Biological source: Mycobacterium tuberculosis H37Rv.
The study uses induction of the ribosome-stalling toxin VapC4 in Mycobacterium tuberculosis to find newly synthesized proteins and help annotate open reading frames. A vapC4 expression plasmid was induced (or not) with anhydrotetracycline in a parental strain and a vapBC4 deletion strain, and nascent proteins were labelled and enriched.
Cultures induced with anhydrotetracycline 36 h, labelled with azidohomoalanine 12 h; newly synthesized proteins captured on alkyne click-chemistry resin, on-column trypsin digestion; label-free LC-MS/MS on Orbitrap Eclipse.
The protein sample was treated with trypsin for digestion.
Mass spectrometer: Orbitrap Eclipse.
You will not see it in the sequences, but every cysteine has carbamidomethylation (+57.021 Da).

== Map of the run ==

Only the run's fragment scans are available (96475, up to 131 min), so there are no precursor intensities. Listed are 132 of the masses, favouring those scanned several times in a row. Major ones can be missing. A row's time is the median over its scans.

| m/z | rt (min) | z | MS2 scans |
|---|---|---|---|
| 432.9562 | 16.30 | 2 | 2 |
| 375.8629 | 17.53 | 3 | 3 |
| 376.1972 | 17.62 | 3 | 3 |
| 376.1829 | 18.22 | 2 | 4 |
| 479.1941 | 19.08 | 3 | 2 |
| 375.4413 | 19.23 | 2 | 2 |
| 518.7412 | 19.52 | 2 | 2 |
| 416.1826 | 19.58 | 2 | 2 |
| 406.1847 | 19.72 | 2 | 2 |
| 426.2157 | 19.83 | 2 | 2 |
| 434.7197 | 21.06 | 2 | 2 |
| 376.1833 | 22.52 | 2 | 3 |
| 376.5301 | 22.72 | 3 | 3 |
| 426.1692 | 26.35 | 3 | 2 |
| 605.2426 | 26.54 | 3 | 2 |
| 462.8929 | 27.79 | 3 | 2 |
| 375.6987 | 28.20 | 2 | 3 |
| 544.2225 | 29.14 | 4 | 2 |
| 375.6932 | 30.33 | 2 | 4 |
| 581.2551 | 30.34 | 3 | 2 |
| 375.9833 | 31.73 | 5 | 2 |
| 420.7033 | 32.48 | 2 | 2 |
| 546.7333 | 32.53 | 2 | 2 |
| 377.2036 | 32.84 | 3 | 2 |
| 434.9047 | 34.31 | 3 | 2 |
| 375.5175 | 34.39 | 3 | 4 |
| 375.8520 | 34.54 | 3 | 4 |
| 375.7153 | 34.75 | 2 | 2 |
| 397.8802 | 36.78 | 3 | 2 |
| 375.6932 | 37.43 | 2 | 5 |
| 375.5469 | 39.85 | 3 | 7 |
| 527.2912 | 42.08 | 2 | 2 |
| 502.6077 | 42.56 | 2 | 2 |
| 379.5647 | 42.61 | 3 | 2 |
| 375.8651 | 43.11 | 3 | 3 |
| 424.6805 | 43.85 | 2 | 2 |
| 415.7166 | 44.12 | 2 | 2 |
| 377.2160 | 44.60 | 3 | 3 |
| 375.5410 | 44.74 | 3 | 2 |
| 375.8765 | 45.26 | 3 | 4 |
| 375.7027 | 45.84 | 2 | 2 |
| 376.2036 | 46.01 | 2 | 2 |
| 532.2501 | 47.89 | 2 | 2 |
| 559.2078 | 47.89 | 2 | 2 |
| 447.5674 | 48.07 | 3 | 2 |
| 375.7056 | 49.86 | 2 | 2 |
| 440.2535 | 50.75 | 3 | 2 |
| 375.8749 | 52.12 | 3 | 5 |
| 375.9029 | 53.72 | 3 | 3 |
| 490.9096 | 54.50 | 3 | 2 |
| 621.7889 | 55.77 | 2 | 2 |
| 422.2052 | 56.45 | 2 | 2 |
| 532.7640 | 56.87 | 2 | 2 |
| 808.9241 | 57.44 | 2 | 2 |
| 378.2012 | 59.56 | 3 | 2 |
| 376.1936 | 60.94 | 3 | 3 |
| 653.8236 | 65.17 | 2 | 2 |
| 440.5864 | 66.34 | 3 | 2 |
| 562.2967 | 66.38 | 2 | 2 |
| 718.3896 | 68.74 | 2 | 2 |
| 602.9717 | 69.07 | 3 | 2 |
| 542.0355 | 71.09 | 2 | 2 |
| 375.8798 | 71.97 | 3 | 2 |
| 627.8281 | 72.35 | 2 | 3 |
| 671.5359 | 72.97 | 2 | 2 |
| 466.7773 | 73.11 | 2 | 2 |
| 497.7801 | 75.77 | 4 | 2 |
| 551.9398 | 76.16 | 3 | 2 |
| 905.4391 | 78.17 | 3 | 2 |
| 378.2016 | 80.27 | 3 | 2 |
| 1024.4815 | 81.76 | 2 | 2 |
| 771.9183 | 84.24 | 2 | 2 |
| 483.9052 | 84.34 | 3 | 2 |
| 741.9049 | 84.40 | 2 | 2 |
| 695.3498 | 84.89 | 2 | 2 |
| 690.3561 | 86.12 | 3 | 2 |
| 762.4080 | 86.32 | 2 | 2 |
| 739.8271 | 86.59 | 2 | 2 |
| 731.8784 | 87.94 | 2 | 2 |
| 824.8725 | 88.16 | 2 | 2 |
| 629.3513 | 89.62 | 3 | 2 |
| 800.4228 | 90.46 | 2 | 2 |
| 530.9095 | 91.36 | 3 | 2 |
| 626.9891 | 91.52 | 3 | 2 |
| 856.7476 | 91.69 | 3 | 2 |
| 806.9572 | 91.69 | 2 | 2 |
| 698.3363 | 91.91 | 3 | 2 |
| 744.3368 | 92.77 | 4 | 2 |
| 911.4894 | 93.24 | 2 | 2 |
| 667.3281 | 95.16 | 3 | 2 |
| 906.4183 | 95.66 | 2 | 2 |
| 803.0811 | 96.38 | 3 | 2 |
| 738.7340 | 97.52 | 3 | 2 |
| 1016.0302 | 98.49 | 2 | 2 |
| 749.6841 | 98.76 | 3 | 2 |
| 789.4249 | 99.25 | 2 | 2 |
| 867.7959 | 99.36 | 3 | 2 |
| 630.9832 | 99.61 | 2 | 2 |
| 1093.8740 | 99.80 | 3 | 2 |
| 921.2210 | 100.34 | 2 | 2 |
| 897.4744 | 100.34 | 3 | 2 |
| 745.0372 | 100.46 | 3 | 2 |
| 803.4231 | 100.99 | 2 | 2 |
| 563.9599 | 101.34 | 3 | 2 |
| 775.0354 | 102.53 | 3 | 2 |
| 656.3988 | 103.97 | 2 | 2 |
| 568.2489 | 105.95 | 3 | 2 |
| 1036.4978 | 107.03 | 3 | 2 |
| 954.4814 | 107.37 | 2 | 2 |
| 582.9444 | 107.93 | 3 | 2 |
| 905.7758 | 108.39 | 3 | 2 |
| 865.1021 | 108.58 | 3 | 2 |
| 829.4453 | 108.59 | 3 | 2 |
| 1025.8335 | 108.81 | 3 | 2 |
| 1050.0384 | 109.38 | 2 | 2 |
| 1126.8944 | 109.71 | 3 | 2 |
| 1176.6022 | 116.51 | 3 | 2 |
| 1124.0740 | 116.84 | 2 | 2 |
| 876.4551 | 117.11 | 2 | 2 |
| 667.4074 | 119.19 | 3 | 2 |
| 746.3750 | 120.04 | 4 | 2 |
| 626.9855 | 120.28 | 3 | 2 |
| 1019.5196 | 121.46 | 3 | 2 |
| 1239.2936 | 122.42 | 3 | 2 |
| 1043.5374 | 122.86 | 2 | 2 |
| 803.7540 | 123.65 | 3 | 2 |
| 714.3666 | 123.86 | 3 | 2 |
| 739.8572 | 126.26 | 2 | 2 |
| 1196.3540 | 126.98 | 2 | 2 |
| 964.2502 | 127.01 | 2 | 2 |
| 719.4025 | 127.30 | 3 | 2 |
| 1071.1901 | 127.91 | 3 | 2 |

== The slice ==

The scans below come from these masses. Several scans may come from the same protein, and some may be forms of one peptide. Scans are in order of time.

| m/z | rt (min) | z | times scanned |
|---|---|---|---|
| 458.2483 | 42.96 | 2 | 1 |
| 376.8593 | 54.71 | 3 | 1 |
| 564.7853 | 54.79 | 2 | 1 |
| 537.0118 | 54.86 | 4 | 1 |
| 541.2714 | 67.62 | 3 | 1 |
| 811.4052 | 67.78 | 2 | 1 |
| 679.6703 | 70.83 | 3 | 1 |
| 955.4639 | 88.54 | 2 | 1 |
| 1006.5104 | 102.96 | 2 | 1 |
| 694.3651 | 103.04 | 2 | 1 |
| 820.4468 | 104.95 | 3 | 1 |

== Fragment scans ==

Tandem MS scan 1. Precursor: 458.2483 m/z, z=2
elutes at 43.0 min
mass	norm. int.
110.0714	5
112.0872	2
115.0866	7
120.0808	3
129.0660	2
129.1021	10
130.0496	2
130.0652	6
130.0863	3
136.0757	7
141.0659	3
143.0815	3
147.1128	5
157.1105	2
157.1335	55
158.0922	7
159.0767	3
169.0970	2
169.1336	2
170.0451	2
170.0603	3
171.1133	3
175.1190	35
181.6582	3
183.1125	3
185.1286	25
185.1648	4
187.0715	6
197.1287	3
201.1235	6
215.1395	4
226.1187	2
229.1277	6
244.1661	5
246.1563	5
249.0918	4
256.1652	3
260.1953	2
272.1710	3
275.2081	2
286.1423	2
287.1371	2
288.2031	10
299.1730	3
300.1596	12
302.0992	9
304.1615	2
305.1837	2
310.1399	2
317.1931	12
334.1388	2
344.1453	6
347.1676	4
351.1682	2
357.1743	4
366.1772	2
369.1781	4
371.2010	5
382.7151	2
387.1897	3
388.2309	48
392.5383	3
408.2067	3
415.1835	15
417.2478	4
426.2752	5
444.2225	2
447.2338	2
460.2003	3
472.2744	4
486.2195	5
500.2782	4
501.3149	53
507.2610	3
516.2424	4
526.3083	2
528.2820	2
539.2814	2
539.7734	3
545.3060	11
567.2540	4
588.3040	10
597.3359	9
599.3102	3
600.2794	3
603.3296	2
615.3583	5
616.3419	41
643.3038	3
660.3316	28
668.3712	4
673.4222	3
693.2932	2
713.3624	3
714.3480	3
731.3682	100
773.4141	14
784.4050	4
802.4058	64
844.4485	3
Labelled peaks: 731.3682 -> y(7), 802.4058 -> y(8), 157.1335 -> a(2), 501.3149 -> y(5), 388.2309 -> y(4), 616.3419 -> y(6), 175.1190 -> y(1), 185.1286 -> b(2), 415.1835 -> b(4), 300.1596 -> b(3), 317.1931 -> y(3), 302.0992 -> int(ADD), 115.0866 -> int(AA-CO), 158.0922 -> y(1)-NH3, 344.1453 -> int(DDI), 229.1277 -> y(2)-NH3, 187.0715 -> int(AD), 246.1563 -> y(2), 371.2010 -> y(4)-NH3, 143.0815 -> int(AA), 256.1652 -> int(IAA), 599.3102 -> b(6), 387.1897 -> a(4), 159.0767 -> int(AD-CO), 714.3480 -> y(7)-NH3, 713.3624 -> y(7)-H2O, 157.1105 -> y(1)-H2O, 112.0872 -> Imm-R-NH3
Peptide: LADDIAAAR
Conf.: 0.99
Next best: n/a

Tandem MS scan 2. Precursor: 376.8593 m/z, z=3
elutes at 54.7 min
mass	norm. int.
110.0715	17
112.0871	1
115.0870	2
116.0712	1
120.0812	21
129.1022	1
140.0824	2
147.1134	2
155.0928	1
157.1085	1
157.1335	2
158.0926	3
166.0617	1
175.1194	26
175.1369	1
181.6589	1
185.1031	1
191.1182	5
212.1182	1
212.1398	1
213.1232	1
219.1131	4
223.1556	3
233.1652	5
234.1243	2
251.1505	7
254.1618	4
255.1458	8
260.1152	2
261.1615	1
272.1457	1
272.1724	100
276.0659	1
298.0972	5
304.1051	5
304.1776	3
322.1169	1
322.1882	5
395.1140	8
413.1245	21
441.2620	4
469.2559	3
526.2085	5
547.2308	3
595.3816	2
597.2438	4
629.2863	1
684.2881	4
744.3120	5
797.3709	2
Labelled peaks: 272.1724 -> y(2), 175.1194 -> y(1), 413.1245 -> int(HCD), 120.0812 -> Imm-F, 110.0715 -> Imm-H, 255.1458 -> y(2)-NH3, 251.1505 -> int(LH), 526.2085 -> int(LHCD), 233.1652 -> a(2), 191.1182 -> int(FA-CO), 322.1882 -> int(ALH), 298.0972 -> int(HC), 254.1618 -> y(2)-H2O, 684.2881 -> y(5), 219.1131 -> int(FA), 158.0926 -> y(1)-NH3, 223.1556 -> int(LH-CO), 547.2308 -> y(4), 469.2559 -> int(FALH), 797.3709 -> y(6), 261.1615 -> b(2), 157.1085 -> y(1)-H2O, 112.0871 -> Imm-R-NH3, 276.0659 -> int(CD)
Peptide: IFALHCDPR
Conf.: 0.99
Next best: n/a

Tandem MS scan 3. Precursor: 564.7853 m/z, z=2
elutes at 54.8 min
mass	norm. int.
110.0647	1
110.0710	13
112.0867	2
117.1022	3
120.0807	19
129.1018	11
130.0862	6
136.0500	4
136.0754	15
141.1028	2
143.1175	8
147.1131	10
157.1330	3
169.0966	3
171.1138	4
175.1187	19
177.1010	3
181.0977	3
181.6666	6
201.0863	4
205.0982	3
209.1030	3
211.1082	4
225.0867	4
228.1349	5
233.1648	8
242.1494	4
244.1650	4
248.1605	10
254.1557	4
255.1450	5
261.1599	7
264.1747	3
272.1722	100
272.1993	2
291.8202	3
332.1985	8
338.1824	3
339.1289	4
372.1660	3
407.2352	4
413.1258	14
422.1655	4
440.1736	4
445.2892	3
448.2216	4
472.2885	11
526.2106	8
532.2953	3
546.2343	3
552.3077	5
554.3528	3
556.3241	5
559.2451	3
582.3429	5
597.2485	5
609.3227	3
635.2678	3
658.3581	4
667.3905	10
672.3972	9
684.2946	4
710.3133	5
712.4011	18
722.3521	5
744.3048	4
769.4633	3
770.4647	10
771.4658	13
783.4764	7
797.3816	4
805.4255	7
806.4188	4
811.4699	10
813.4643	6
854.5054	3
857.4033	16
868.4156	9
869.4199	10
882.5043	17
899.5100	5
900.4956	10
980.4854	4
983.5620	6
Same neutral mass as scan 2, at another charge and at about the same time. The peaks in common include scan 2's b(2), y(1), y(2), y(5) and y(6).
Labelled peaks: 272.1722 -> y(2), 175.1187 -> y(1), 120.0807 -> Imm-F, 857.4033 -> b(7), 413.1258 -> int(HCD), 110.0710 -> Imm-H, 869.4199 -> y(7) isotope, 868.4156 -> y(7), 233.1648 -> a(2), 332.1985 -> b(3), 526.2106 -> int(LHCD), 261.1599 -> b(2), 582.3429 -> b(5), 255.1450 -> y(2)-NH3, 797.3816 -> y(6), 684.2946 -> y(5), 445.2892 -> b(4), 112.0867 -> Imm-R-NH3
Peptide: IFALHCDPR
Conf.: 0.99
Next best: n/a

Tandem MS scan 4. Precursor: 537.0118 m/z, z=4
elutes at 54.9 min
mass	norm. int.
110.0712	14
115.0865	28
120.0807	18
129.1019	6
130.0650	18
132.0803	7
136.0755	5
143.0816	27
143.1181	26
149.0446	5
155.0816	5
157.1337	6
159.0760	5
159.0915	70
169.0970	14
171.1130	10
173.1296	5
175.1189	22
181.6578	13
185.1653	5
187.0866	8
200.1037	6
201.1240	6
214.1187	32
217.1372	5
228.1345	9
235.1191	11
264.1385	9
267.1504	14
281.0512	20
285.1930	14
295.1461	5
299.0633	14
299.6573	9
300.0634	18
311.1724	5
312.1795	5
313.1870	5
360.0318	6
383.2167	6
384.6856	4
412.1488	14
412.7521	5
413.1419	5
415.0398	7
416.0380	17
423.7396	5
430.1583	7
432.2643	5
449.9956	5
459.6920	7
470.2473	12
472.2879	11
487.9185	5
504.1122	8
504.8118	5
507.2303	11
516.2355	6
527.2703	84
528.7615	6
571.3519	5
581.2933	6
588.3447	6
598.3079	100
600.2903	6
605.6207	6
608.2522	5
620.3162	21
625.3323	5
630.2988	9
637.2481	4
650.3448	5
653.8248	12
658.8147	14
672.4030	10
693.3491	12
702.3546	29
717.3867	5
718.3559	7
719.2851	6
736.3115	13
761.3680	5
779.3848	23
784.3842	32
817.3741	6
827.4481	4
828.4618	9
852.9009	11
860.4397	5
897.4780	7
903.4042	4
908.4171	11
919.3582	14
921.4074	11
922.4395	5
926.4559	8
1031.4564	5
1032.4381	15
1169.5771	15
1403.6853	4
Labelled peaks: 598.3079 -> y(6), 527.2703 -> y(5), 159.0915 -> Imm-W, 784.3842 -> y(7), 214.1187 -> b(3), 702.3546 -> y(13)^2+, 115.0865 -> a(2), 143.0816 -> b(2), 143.1181 -> int(AV-CO), 175.1189 -> y(1), 620.3162 -> int(PHGTNL), 1169.5771 -> y(11), 285.1930 -> a(4), 110.0712 -> Imm-H, 653.8248 -> y(12)^2+, 693.3491 -> y(13)-H2O^2+, 470.2473 -> y(4), 507.2303 -> int(PHGTN), 908.4171 -> b(19)-H2O^2+, 852.9009 -> y(16)^2+, 235.1191 -> int(PH), 171.1130 -> int(AV), 264.1385 -> y(5)^2+, 299.6573 -> y(6)^2+, 228.1345 -> int(VQ), 430.1583 -> int(QADD), 897.4780 -> y(8), 383.2167 -> y(3), 200.1037 -> y(6)^3+, 817.3741 -> y(15)^2+, 312.1795 -> y(2), 313.1870 -> b(4), 159.0760 -> int(GT), 295.1461 -> y(2)-NH3, 1403.6853 -> y(13)
Peptide: AAAVQADDPHGTNLWAGSAHR
Conf.: 0.99
Next best: n/a

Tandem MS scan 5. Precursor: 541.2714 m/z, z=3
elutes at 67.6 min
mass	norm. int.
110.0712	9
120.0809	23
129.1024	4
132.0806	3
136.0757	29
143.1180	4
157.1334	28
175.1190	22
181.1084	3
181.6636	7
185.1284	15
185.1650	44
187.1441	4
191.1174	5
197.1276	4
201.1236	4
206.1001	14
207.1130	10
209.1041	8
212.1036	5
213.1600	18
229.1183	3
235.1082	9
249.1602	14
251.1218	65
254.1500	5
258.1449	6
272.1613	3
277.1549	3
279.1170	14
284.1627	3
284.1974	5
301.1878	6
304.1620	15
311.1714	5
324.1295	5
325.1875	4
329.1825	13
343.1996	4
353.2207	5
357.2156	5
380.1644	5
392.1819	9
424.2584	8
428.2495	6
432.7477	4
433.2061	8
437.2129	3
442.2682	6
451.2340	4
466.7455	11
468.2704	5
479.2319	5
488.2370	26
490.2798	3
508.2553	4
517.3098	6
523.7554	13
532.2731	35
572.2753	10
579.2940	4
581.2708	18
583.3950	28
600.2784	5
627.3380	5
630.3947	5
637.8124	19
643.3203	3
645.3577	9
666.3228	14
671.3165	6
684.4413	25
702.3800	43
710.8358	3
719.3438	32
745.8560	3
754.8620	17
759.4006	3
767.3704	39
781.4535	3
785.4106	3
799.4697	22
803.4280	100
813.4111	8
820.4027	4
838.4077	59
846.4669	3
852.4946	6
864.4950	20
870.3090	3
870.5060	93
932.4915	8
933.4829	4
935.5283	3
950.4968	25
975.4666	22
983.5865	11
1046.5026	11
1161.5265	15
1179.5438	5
Labelled peaks: 838.4077 -> y(7), 767.3704 -> y(6), 719.3438 -> y(12)^2+, 136.0757 -> Imm-Y, 157.1334 -> a(2), 488.2370 -> y(8)^2+, 120.0809 -> Imm-F, 175.1190 -> y(1), 975.4666 -> y(8), 637.8124 -> y(11)^2+, 581.2708 -> y(10)^2+, 754.8620 -> y(13)^2+, 1161.5265 -> y(10), 304.1620 -> y(2), 185.1284 -> b(2), 666.3228 -> y(5), 523.7554 -> y(9)^2+, 1046.5026 -> y(9), 392.1819 -> int(YLD), 110.0712 -> Imm-H, 479.2319 -> y(8)-H2O^2+, 324.1295 -> int(DAH), 579.2940 -> y(4), 451.2340 -> y(3), 820.4027 -> y(7)-H2O, 710.8358 -> y(12)-NH3^2+, 437.2129 -> int(LDAH), 745.8560 -> y(13)-H2O^2+
Peptide: LAYLDAHATSQFER
Conf.: 0.99
Next best: n/a
Likely interfering peptide: MFTGIVEER (2+), giving 279.1170 -> b(2), 380.1644 -> b(3), 433.2061 -> y(3), 532.2731 -> y(4), 645.3577 -> y(5), 702.3800 -> y(6), 803.4280 -> y(7), 950.4968 -> y(8)

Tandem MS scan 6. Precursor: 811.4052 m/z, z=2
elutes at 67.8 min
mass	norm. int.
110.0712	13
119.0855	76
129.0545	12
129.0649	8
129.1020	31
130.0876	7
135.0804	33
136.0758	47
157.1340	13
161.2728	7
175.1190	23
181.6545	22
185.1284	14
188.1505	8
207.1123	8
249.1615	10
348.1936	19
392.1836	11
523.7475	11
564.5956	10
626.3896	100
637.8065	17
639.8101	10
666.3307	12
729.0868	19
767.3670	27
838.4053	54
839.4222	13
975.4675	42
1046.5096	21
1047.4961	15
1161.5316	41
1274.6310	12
The same neutral mass as scan 5, in a different charge state and at about the same time. Recurring here: scan 5's y(5), y(6), y(7), y(8), y(9), y(9)^2+, y(10) and y(11)^2+.
Labelled peaks: 838.4053 -> y(7), 136.0758 -> Imm-Y, 975.4675 -> y(8), 1161.5316 -> y(10), 767.3670 -> y(6), 175.1190 -> y(1), 1046.5096 -> y(9), 348.1936 -> b(3), 637.8065 -> y(11)^2+, 185.1284 -> b(2), 157.1340 -> a(2), 110.0712 -> Imm-H, 666.3307 -> y(5), 1274.6310 -> y(11), 523.7475 -> y(9)^2+, 392.1836 -> int(YLD)
Peptide: LAYLDAHATSQFER
Conf.: 0.99
Next best: n/a

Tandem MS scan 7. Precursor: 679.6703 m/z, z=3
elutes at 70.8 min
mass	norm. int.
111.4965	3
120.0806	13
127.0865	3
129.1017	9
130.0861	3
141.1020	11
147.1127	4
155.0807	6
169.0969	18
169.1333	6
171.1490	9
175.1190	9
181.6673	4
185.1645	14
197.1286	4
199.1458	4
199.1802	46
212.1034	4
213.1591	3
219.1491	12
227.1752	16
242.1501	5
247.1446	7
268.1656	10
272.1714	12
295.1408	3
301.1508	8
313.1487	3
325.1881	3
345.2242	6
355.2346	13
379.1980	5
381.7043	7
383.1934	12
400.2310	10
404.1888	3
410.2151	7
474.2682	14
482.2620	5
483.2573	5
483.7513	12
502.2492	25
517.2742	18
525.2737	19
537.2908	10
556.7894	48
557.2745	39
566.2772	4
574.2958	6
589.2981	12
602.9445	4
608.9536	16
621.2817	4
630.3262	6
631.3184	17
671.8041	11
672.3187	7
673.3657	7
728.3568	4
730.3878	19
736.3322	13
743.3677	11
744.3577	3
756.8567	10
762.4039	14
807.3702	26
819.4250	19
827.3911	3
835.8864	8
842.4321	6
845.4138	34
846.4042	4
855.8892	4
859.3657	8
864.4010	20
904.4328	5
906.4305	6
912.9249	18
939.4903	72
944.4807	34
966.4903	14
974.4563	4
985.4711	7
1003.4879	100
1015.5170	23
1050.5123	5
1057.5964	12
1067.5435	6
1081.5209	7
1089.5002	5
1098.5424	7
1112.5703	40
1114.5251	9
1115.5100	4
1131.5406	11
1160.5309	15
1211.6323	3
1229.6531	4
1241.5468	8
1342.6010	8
Labelled peaks: 807.3702 -> y(14)^2+, 864.4010 -> y(16)^2+, 819.4250 -> y(7), 912.9249 -> y(17)^2+, 608.9536 -> y(17)^3+, 966.4903 -> y(8), 185.1645 -> a(2), 762.4039 -> y(6), 120.0806 -> Imm-F, 272.1714 -> y(2), 483.7513 -> y(8)^2+, 671.8041 -> y(11)^2+, 756.8567 -> y(13)^2+, 400.2310 -> y(3), 537.2908 -> y(4), 268.1656 -> int(LPG), 175.1190 -> y(1), 1241.5468 -> y(10), 835.8864 -> y(15)^2+, 1342.6010 -> y(11), 410.2151 -> y(7)^2+, 1081.5209 -> y(9), 381.7043 -> y(6)^2+, 483.2573 -> int(PGGTGL), 855.8892 -> y(16)-NH3^2+, 212.1034 -> int(PGG), 621.2817 -> y(10)^2+, 313.1487 -> int(PGGT), 213.1591 -> b(2), 325.1881 -> int(LPGG)
Peptide: VLPGGTGLTCDFGPQHQPR
Conf.: 0.99
Next best: n/a
Likely interfering peptide: LIQPVAM[+15.9949]DEGLR (2+), giving 227.1752 -> b(2), 345.2242 -> y(3), 355.2346 -> b(3), 474.2682 -> y(4), 589.2981 -> y(5), 736.3322 -> y(6), 906.4305 -> y(8), 1003.4879 -> y(9), 1131.5406 -> y(10)

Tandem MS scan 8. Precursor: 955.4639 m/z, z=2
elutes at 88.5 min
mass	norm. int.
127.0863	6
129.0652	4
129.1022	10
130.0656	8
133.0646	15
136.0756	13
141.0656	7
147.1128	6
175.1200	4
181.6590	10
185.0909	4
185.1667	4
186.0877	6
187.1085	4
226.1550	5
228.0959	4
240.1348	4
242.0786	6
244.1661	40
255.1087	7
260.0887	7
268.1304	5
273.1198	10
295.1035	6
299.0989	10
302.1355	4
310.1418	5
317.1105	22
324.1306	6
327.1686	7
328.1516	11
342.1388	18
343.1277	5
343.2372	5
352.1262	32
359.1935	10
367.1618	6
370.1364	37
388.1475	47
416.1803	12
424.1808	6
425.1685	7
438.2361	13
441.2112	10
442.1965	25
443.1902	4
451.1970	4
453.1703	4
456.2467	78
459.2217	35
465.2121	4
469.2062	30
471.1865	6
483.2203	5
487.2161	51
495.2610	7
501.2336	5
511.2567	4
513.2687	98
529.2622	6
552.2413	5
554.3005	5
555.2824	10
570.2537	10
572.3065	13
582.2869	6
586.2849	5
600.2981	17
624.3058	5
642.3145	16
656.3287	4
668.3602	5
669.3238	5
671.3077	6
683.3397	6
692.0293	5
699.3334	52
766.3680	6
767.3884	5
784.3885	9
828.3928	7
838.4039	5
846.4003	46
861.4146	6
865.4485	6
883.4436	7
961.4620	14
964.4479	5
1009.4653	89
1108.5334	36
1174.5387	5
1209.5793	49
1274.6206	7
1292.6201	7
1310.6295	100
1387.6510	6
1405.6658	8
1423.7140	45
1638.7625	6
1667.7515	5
Labelled peaks: 1310.6295 -> y(12), 513.2687 -> y(5), 1009.4653 -> y(9), 456.2467 -> y(4), 699.3334 -> y(7), 487.2161 -> b(6), 1209.5793 -> y(11), 388.1475 -> b(5), 846.4003 -> y(8), 1423.7140 -> y(13), 370.1364 -> b(5)-H2O, 1108.5334 -> y(10), 459.2217 -> a(6), 469.2062 -> b(6)-H2O, 317.1105 -> int(GGSD), 600.2981 -> b(7), 642.3145 -> y(6), 438.2361 -> y(4)-H2O, 136.0756 -> Imm-Y, 572.3065 -> a(7), 129.1022 -> y(1)-H2O, 359.1935 -> y(3), 273.1198 -> b(4), 784.3885 -> b(9)-H2O, 260.0887 -> int(GSD), 1292.6201 -> y(12)-H2O, 255.1087 -> b(4)-H2O, 495.2610 -> y(5)-H2O, 828.3928 -> y(8)-H2O, 582.2869 -> b(7)-H2O, 367.1618 -> int(GPPD), 683.3397 -> b(8)-H2O, 186.0877 -> b(3), 147.1128 -> y(1), 242.0786 -> int(GSD-H2O), 624.3058 -> y(6)-H2O, 310.1418 -> int(PPD), 302.1355 -> int(SDV), 129.0652 -> b(2), 511.2567 -> int(TVYF)
Peptide: AGGSDVITTVYFGEGPPDK
Conf.: 0.95
Next best: n/a

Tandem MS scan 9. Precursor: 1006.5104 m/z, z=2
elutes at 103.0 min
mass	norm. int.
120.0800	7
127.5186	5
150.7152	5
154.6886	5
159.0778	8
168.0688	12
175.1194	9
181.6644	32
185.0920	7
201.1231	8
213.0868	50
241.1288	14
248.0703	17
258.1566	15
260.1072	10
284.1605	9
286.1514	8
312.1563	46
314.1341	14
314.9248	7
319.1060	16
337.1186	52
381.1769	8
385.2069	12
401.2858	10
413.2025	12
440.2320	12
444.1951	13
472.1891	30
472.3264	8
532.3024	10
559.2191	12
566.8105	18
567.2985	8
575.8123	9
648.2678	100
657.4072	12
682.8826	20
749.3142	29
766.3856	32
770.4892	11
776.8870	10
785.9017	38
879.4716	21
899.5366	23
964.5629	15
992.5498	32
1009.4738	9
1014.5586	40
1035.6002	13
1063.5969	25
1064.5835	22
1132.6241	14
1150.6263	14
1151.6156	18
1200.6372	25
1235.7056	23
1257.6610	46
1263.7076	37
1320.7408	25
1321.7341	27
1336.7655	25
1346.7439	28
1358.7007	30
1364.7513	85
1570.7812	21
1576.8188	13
Labelled peaks: 648.2678 -> y(6), 1364.7513 -> b(14), 337.1186 -> y(3), 213.0868 -> int(PD), 312.1563 -> int(PDV), 1263.7076 -> b(13), 766.3856 -> b(8), 992.5498 -> b(10), 472.1891 -> int(PDVC), 749.3142 -> y(7), 1346.7439 -> b(14)-H2O, 1063.5969 -> b(11), 1336.7655 -> a(14), 1235.7056 -> a(13), 879.4716 -> b(9), 682.8826 -> b(14)^2+, 566.8105 -> b(12)-H2O^2+, 248.0703 -> int(CS), 319.1060 -> y(3)-H2O, 964.5629 -> a(10), 258.1566 -> b(2), 241.1288 -> b(2)-NH3, 1132.6241 -> b(12)-H2O, 314.1341 -> int(TPD), 1150.6263 -> b(12), 1035.6002 -> a(11), 413.2025 -> int(TPDV), 559.2191 -> int(PDVCS), 532.3024 -> b(11)^2+, 260.1072 -> int(VC), 575.8123 -> b(12)^2+, 201.1231 -> int(SL), 159.0778 -> y(2)-H2O, 567.2985 -> b(12)-NH3^2+, 185.0920 -> int(PD-CO)
Peptide: TRPGPAADIIASLTPDVCSA
Conf.: 0.99
Next best: n/a

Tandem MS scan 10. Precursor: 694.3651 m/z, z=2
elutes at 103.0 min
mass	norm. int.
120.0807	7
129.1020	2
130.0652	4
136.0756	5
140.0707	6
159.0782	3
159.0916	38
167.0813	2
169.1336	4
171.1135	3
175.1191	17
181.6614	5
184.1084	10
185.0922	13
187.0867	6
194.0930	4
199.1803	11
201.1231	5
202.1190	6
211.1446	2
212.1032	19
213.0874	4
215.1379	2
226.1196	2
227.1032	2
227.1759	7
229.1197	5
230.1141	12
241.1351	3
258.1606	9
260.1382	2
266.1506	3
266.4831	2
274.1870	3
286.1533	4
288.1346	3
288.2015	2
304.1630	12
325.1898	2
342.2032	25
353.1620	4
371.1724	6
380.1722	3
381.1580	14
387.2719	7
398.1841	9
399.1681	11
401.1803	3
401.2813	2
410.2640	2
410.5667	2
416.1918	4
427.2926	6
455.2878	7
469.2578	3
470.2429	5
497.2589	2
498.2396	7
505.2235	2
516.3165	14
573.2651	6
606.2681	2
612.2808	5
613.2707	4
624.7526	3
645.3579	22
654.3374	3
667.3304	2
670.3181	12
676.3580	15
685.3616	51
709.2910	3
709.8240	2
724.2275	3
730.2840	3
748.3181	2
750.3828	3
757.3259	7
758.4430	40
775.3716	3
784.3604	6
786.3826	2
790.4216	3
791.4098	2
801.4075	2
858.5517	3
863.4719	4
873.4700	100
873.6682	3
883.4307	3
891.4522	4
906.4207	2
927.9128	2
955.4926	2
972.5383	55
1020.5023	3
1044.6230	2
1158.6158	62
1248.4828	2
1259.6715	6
Labelled peaks: 873.4700 -> y(7), 1158.6158 -> y(9), 972.5383 -> y(8), 685.3616 -> precursor-H2O^2+, 758.4430 -> y(6), 159.0916 -> Imm-W, 342.2032 -> int(ELV), 645.3579 -> y(5), 212.1032 -> b(2)-H2O, 175.1191 -> y(1), 516.3165 -> y(4), 230.1141 -> b(2), 399.1681 -> b(3)-NH3, 398.1841 -> b(3)-H2O, 258.1606 -> int(WV-CO), 387.2719 -> y(3), 498.2396 -> b(4)-NH3, 202.1190 -> a(2), 1259.6715 -> y(10), 612.2808 -> b(5)-H2O, 201.1231 -> int(DL-CO), 229.1197 -> int(DL), 286.1533 -> int(WV), 416.1918 -> b(3), 213.0874 -> b(2)-NH3, 401.1803 -> int(WVD), 288.1346 -> int(TW), 274.1870 -> y(2), 260.1382 -> int(TW-CO)
Peptide: QTWVDLEELVR
Conf.: 0.99
Next best: n/a

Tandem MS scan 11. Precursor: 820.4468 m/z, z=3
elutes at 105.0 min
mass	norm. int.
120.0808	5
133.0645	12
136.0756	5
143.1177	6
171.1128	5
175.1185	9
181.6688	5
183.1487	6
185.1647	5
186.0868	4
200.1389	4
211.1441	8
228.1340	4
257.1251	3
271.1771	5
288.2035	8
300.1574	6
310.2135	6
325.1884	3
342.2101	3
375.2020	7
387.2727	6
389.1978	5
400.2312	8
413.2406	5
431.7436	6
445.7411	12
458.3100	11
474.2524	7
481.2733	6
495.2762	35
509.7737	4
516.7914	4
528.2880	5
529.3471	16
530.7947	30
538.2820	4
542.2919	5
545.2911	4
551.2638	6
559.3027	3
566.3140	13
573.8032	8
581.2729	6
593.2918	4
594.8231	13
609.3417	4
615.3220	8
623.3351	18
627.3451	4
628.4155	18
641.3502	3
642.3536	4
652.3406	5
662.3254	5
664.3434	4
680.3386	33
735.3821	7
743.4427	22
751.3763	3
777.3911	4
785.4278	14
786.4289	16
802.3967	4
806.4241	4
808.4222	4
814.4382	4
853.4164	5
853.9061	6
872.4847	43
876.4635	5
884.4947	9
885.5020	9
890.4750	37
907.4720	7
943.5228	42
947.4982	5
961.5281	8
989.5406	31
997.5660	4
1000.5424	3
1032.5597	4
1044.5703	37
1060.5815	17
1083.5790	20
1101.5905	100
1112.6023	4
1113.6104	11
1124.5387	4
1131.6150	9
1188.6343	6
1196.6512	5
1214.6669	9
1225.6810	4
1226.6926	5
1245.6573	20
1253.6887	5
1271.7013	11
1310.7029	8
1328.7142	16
Labelled peaks: 1101.5905 -> y(11), 872.4847 -> y(8), 943.5228 -> y(9), 1044.5703 -> y(10), 890.4750 -> b(9), 495.2762 -> b(10)^2+, 680.3386 -> b(7), 989.5406 -> b(10), 530.7947 -> b(11)^2+, 743.4427 -> y(7), 1083.5790 -> y(11)-H2O, 1245.6573 -> b(14), 623.3351 -> b(14)^2+, 628.4155 -> y(6), 1060.5815 -> b(11), 529.3471 -> y(5), 1328.7142 -> y(14), 785.4278 -> y(17)^2+, 594.8231 -> b(13)^2+, 566.3140 -> b(12)^2+, 445.7411 -> b(9)^2+, 1113.6104 -> b(12)-H2O, 1271.7013 -> y(13), 458.3100 -> y(4), 175.1185 -> y(1), 1131.6150 -> b(12), 1214.6669 -> y(12), 288.2035 -> y(2), 211.1441 -> int(PL), 1310.7029 -> y(14)-H2O, 183.1487 -> int(PL-CO), 1188.6343 -> b(13), 143.1177 -> a(2), 310.2135 -> int(VPL), 387.2727 -> y(3), 581.2729 -> b(6), 662.3254 -> b(7)-H2O, 271.1771 -> y(2)-NH3, 1253.6887 -> y(13)-H2O, 389.1978 -> b(8)^2+, 171.1128 -> b(2), 652.3406 -> a(7), 542.2919 -> y(11)-H2O^2+, 814.4382 -> precursor-H2O^3+, 228.1340 -> int(GGL), 186.0868 -> int(AGG), 777.3911 -> b(8), 627.3451 -> y(13)-H2O^2+, 257.1251 -> int(AAGG)
Peptide: IGSAHDVPLVAAGGLGTAEDVAAVLR
Conf.: 0.99
Next best: n/a

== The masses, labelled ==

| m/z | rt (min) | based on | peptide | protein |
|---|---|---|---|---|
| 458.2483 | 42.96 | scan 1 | LADDIAAAR | Probable nitronate monooxygenase (I6X5C5) |
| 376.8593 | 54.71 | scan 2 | IFALHCDPR | amiA1 |
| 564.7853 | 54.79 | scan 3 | IFALHCDPR | amiA1 |
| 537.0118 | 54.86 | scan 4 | AAAVQADDPHGTNLWAGSAHR | Probable nitronate monooxygenase (I6X5C5) |
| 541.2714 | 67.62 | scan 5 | LAYLDAHATSQFER | Secreted protein (I6X7P2) |
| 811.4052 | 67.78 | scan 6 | LAYLDAHATSQFER | Secreted protein (I6X7P2) |
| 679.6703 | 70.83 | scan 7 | VLPGGTGLTCDFGPQHQPR | amiA1 |
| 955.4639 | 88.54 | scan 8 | AGGSDVITTVYFGEGPPDK | Secreted protein (I6X7P2) |
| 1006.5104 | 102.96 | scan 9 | TRPGPAADIIASLTPDVCSA | Probable nitronate monooxygenase (I6X5C5) |
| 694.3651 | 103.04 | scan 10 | QTWVDLEELVR | amiA1 |
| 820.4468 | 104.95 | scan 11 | IGSAHDVPLVAAGGLGTAEDVAAVLR | Probable nitronate monooxygenase (I6X5C5) |

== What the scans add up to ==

- Scans 1, 4, 9 and 11: 4 peptides of Probable nitronate monooxygenase (Rv2781c, I6X5C5). These scans cover residues 49-57, 200-225, 303-323 and 325-344 of its 344 residues.
- Scans 2, 3, 7 and 10: 3 peptides of Possible N-acyl-L-amino acid amidohydrolase AmiA1 (N-acyl-L-amino acid aminohydrolase) (amiA1, L7N663). These scans cover residues 55-73, 160-168 and 265-275 of its 389 residues.
- Scans 5, 6 and 8: 2 peptides of Secreted protein (Rv3572, I6X7P2). These scans cover residues 91-104 and 108-126 of its 176 residues.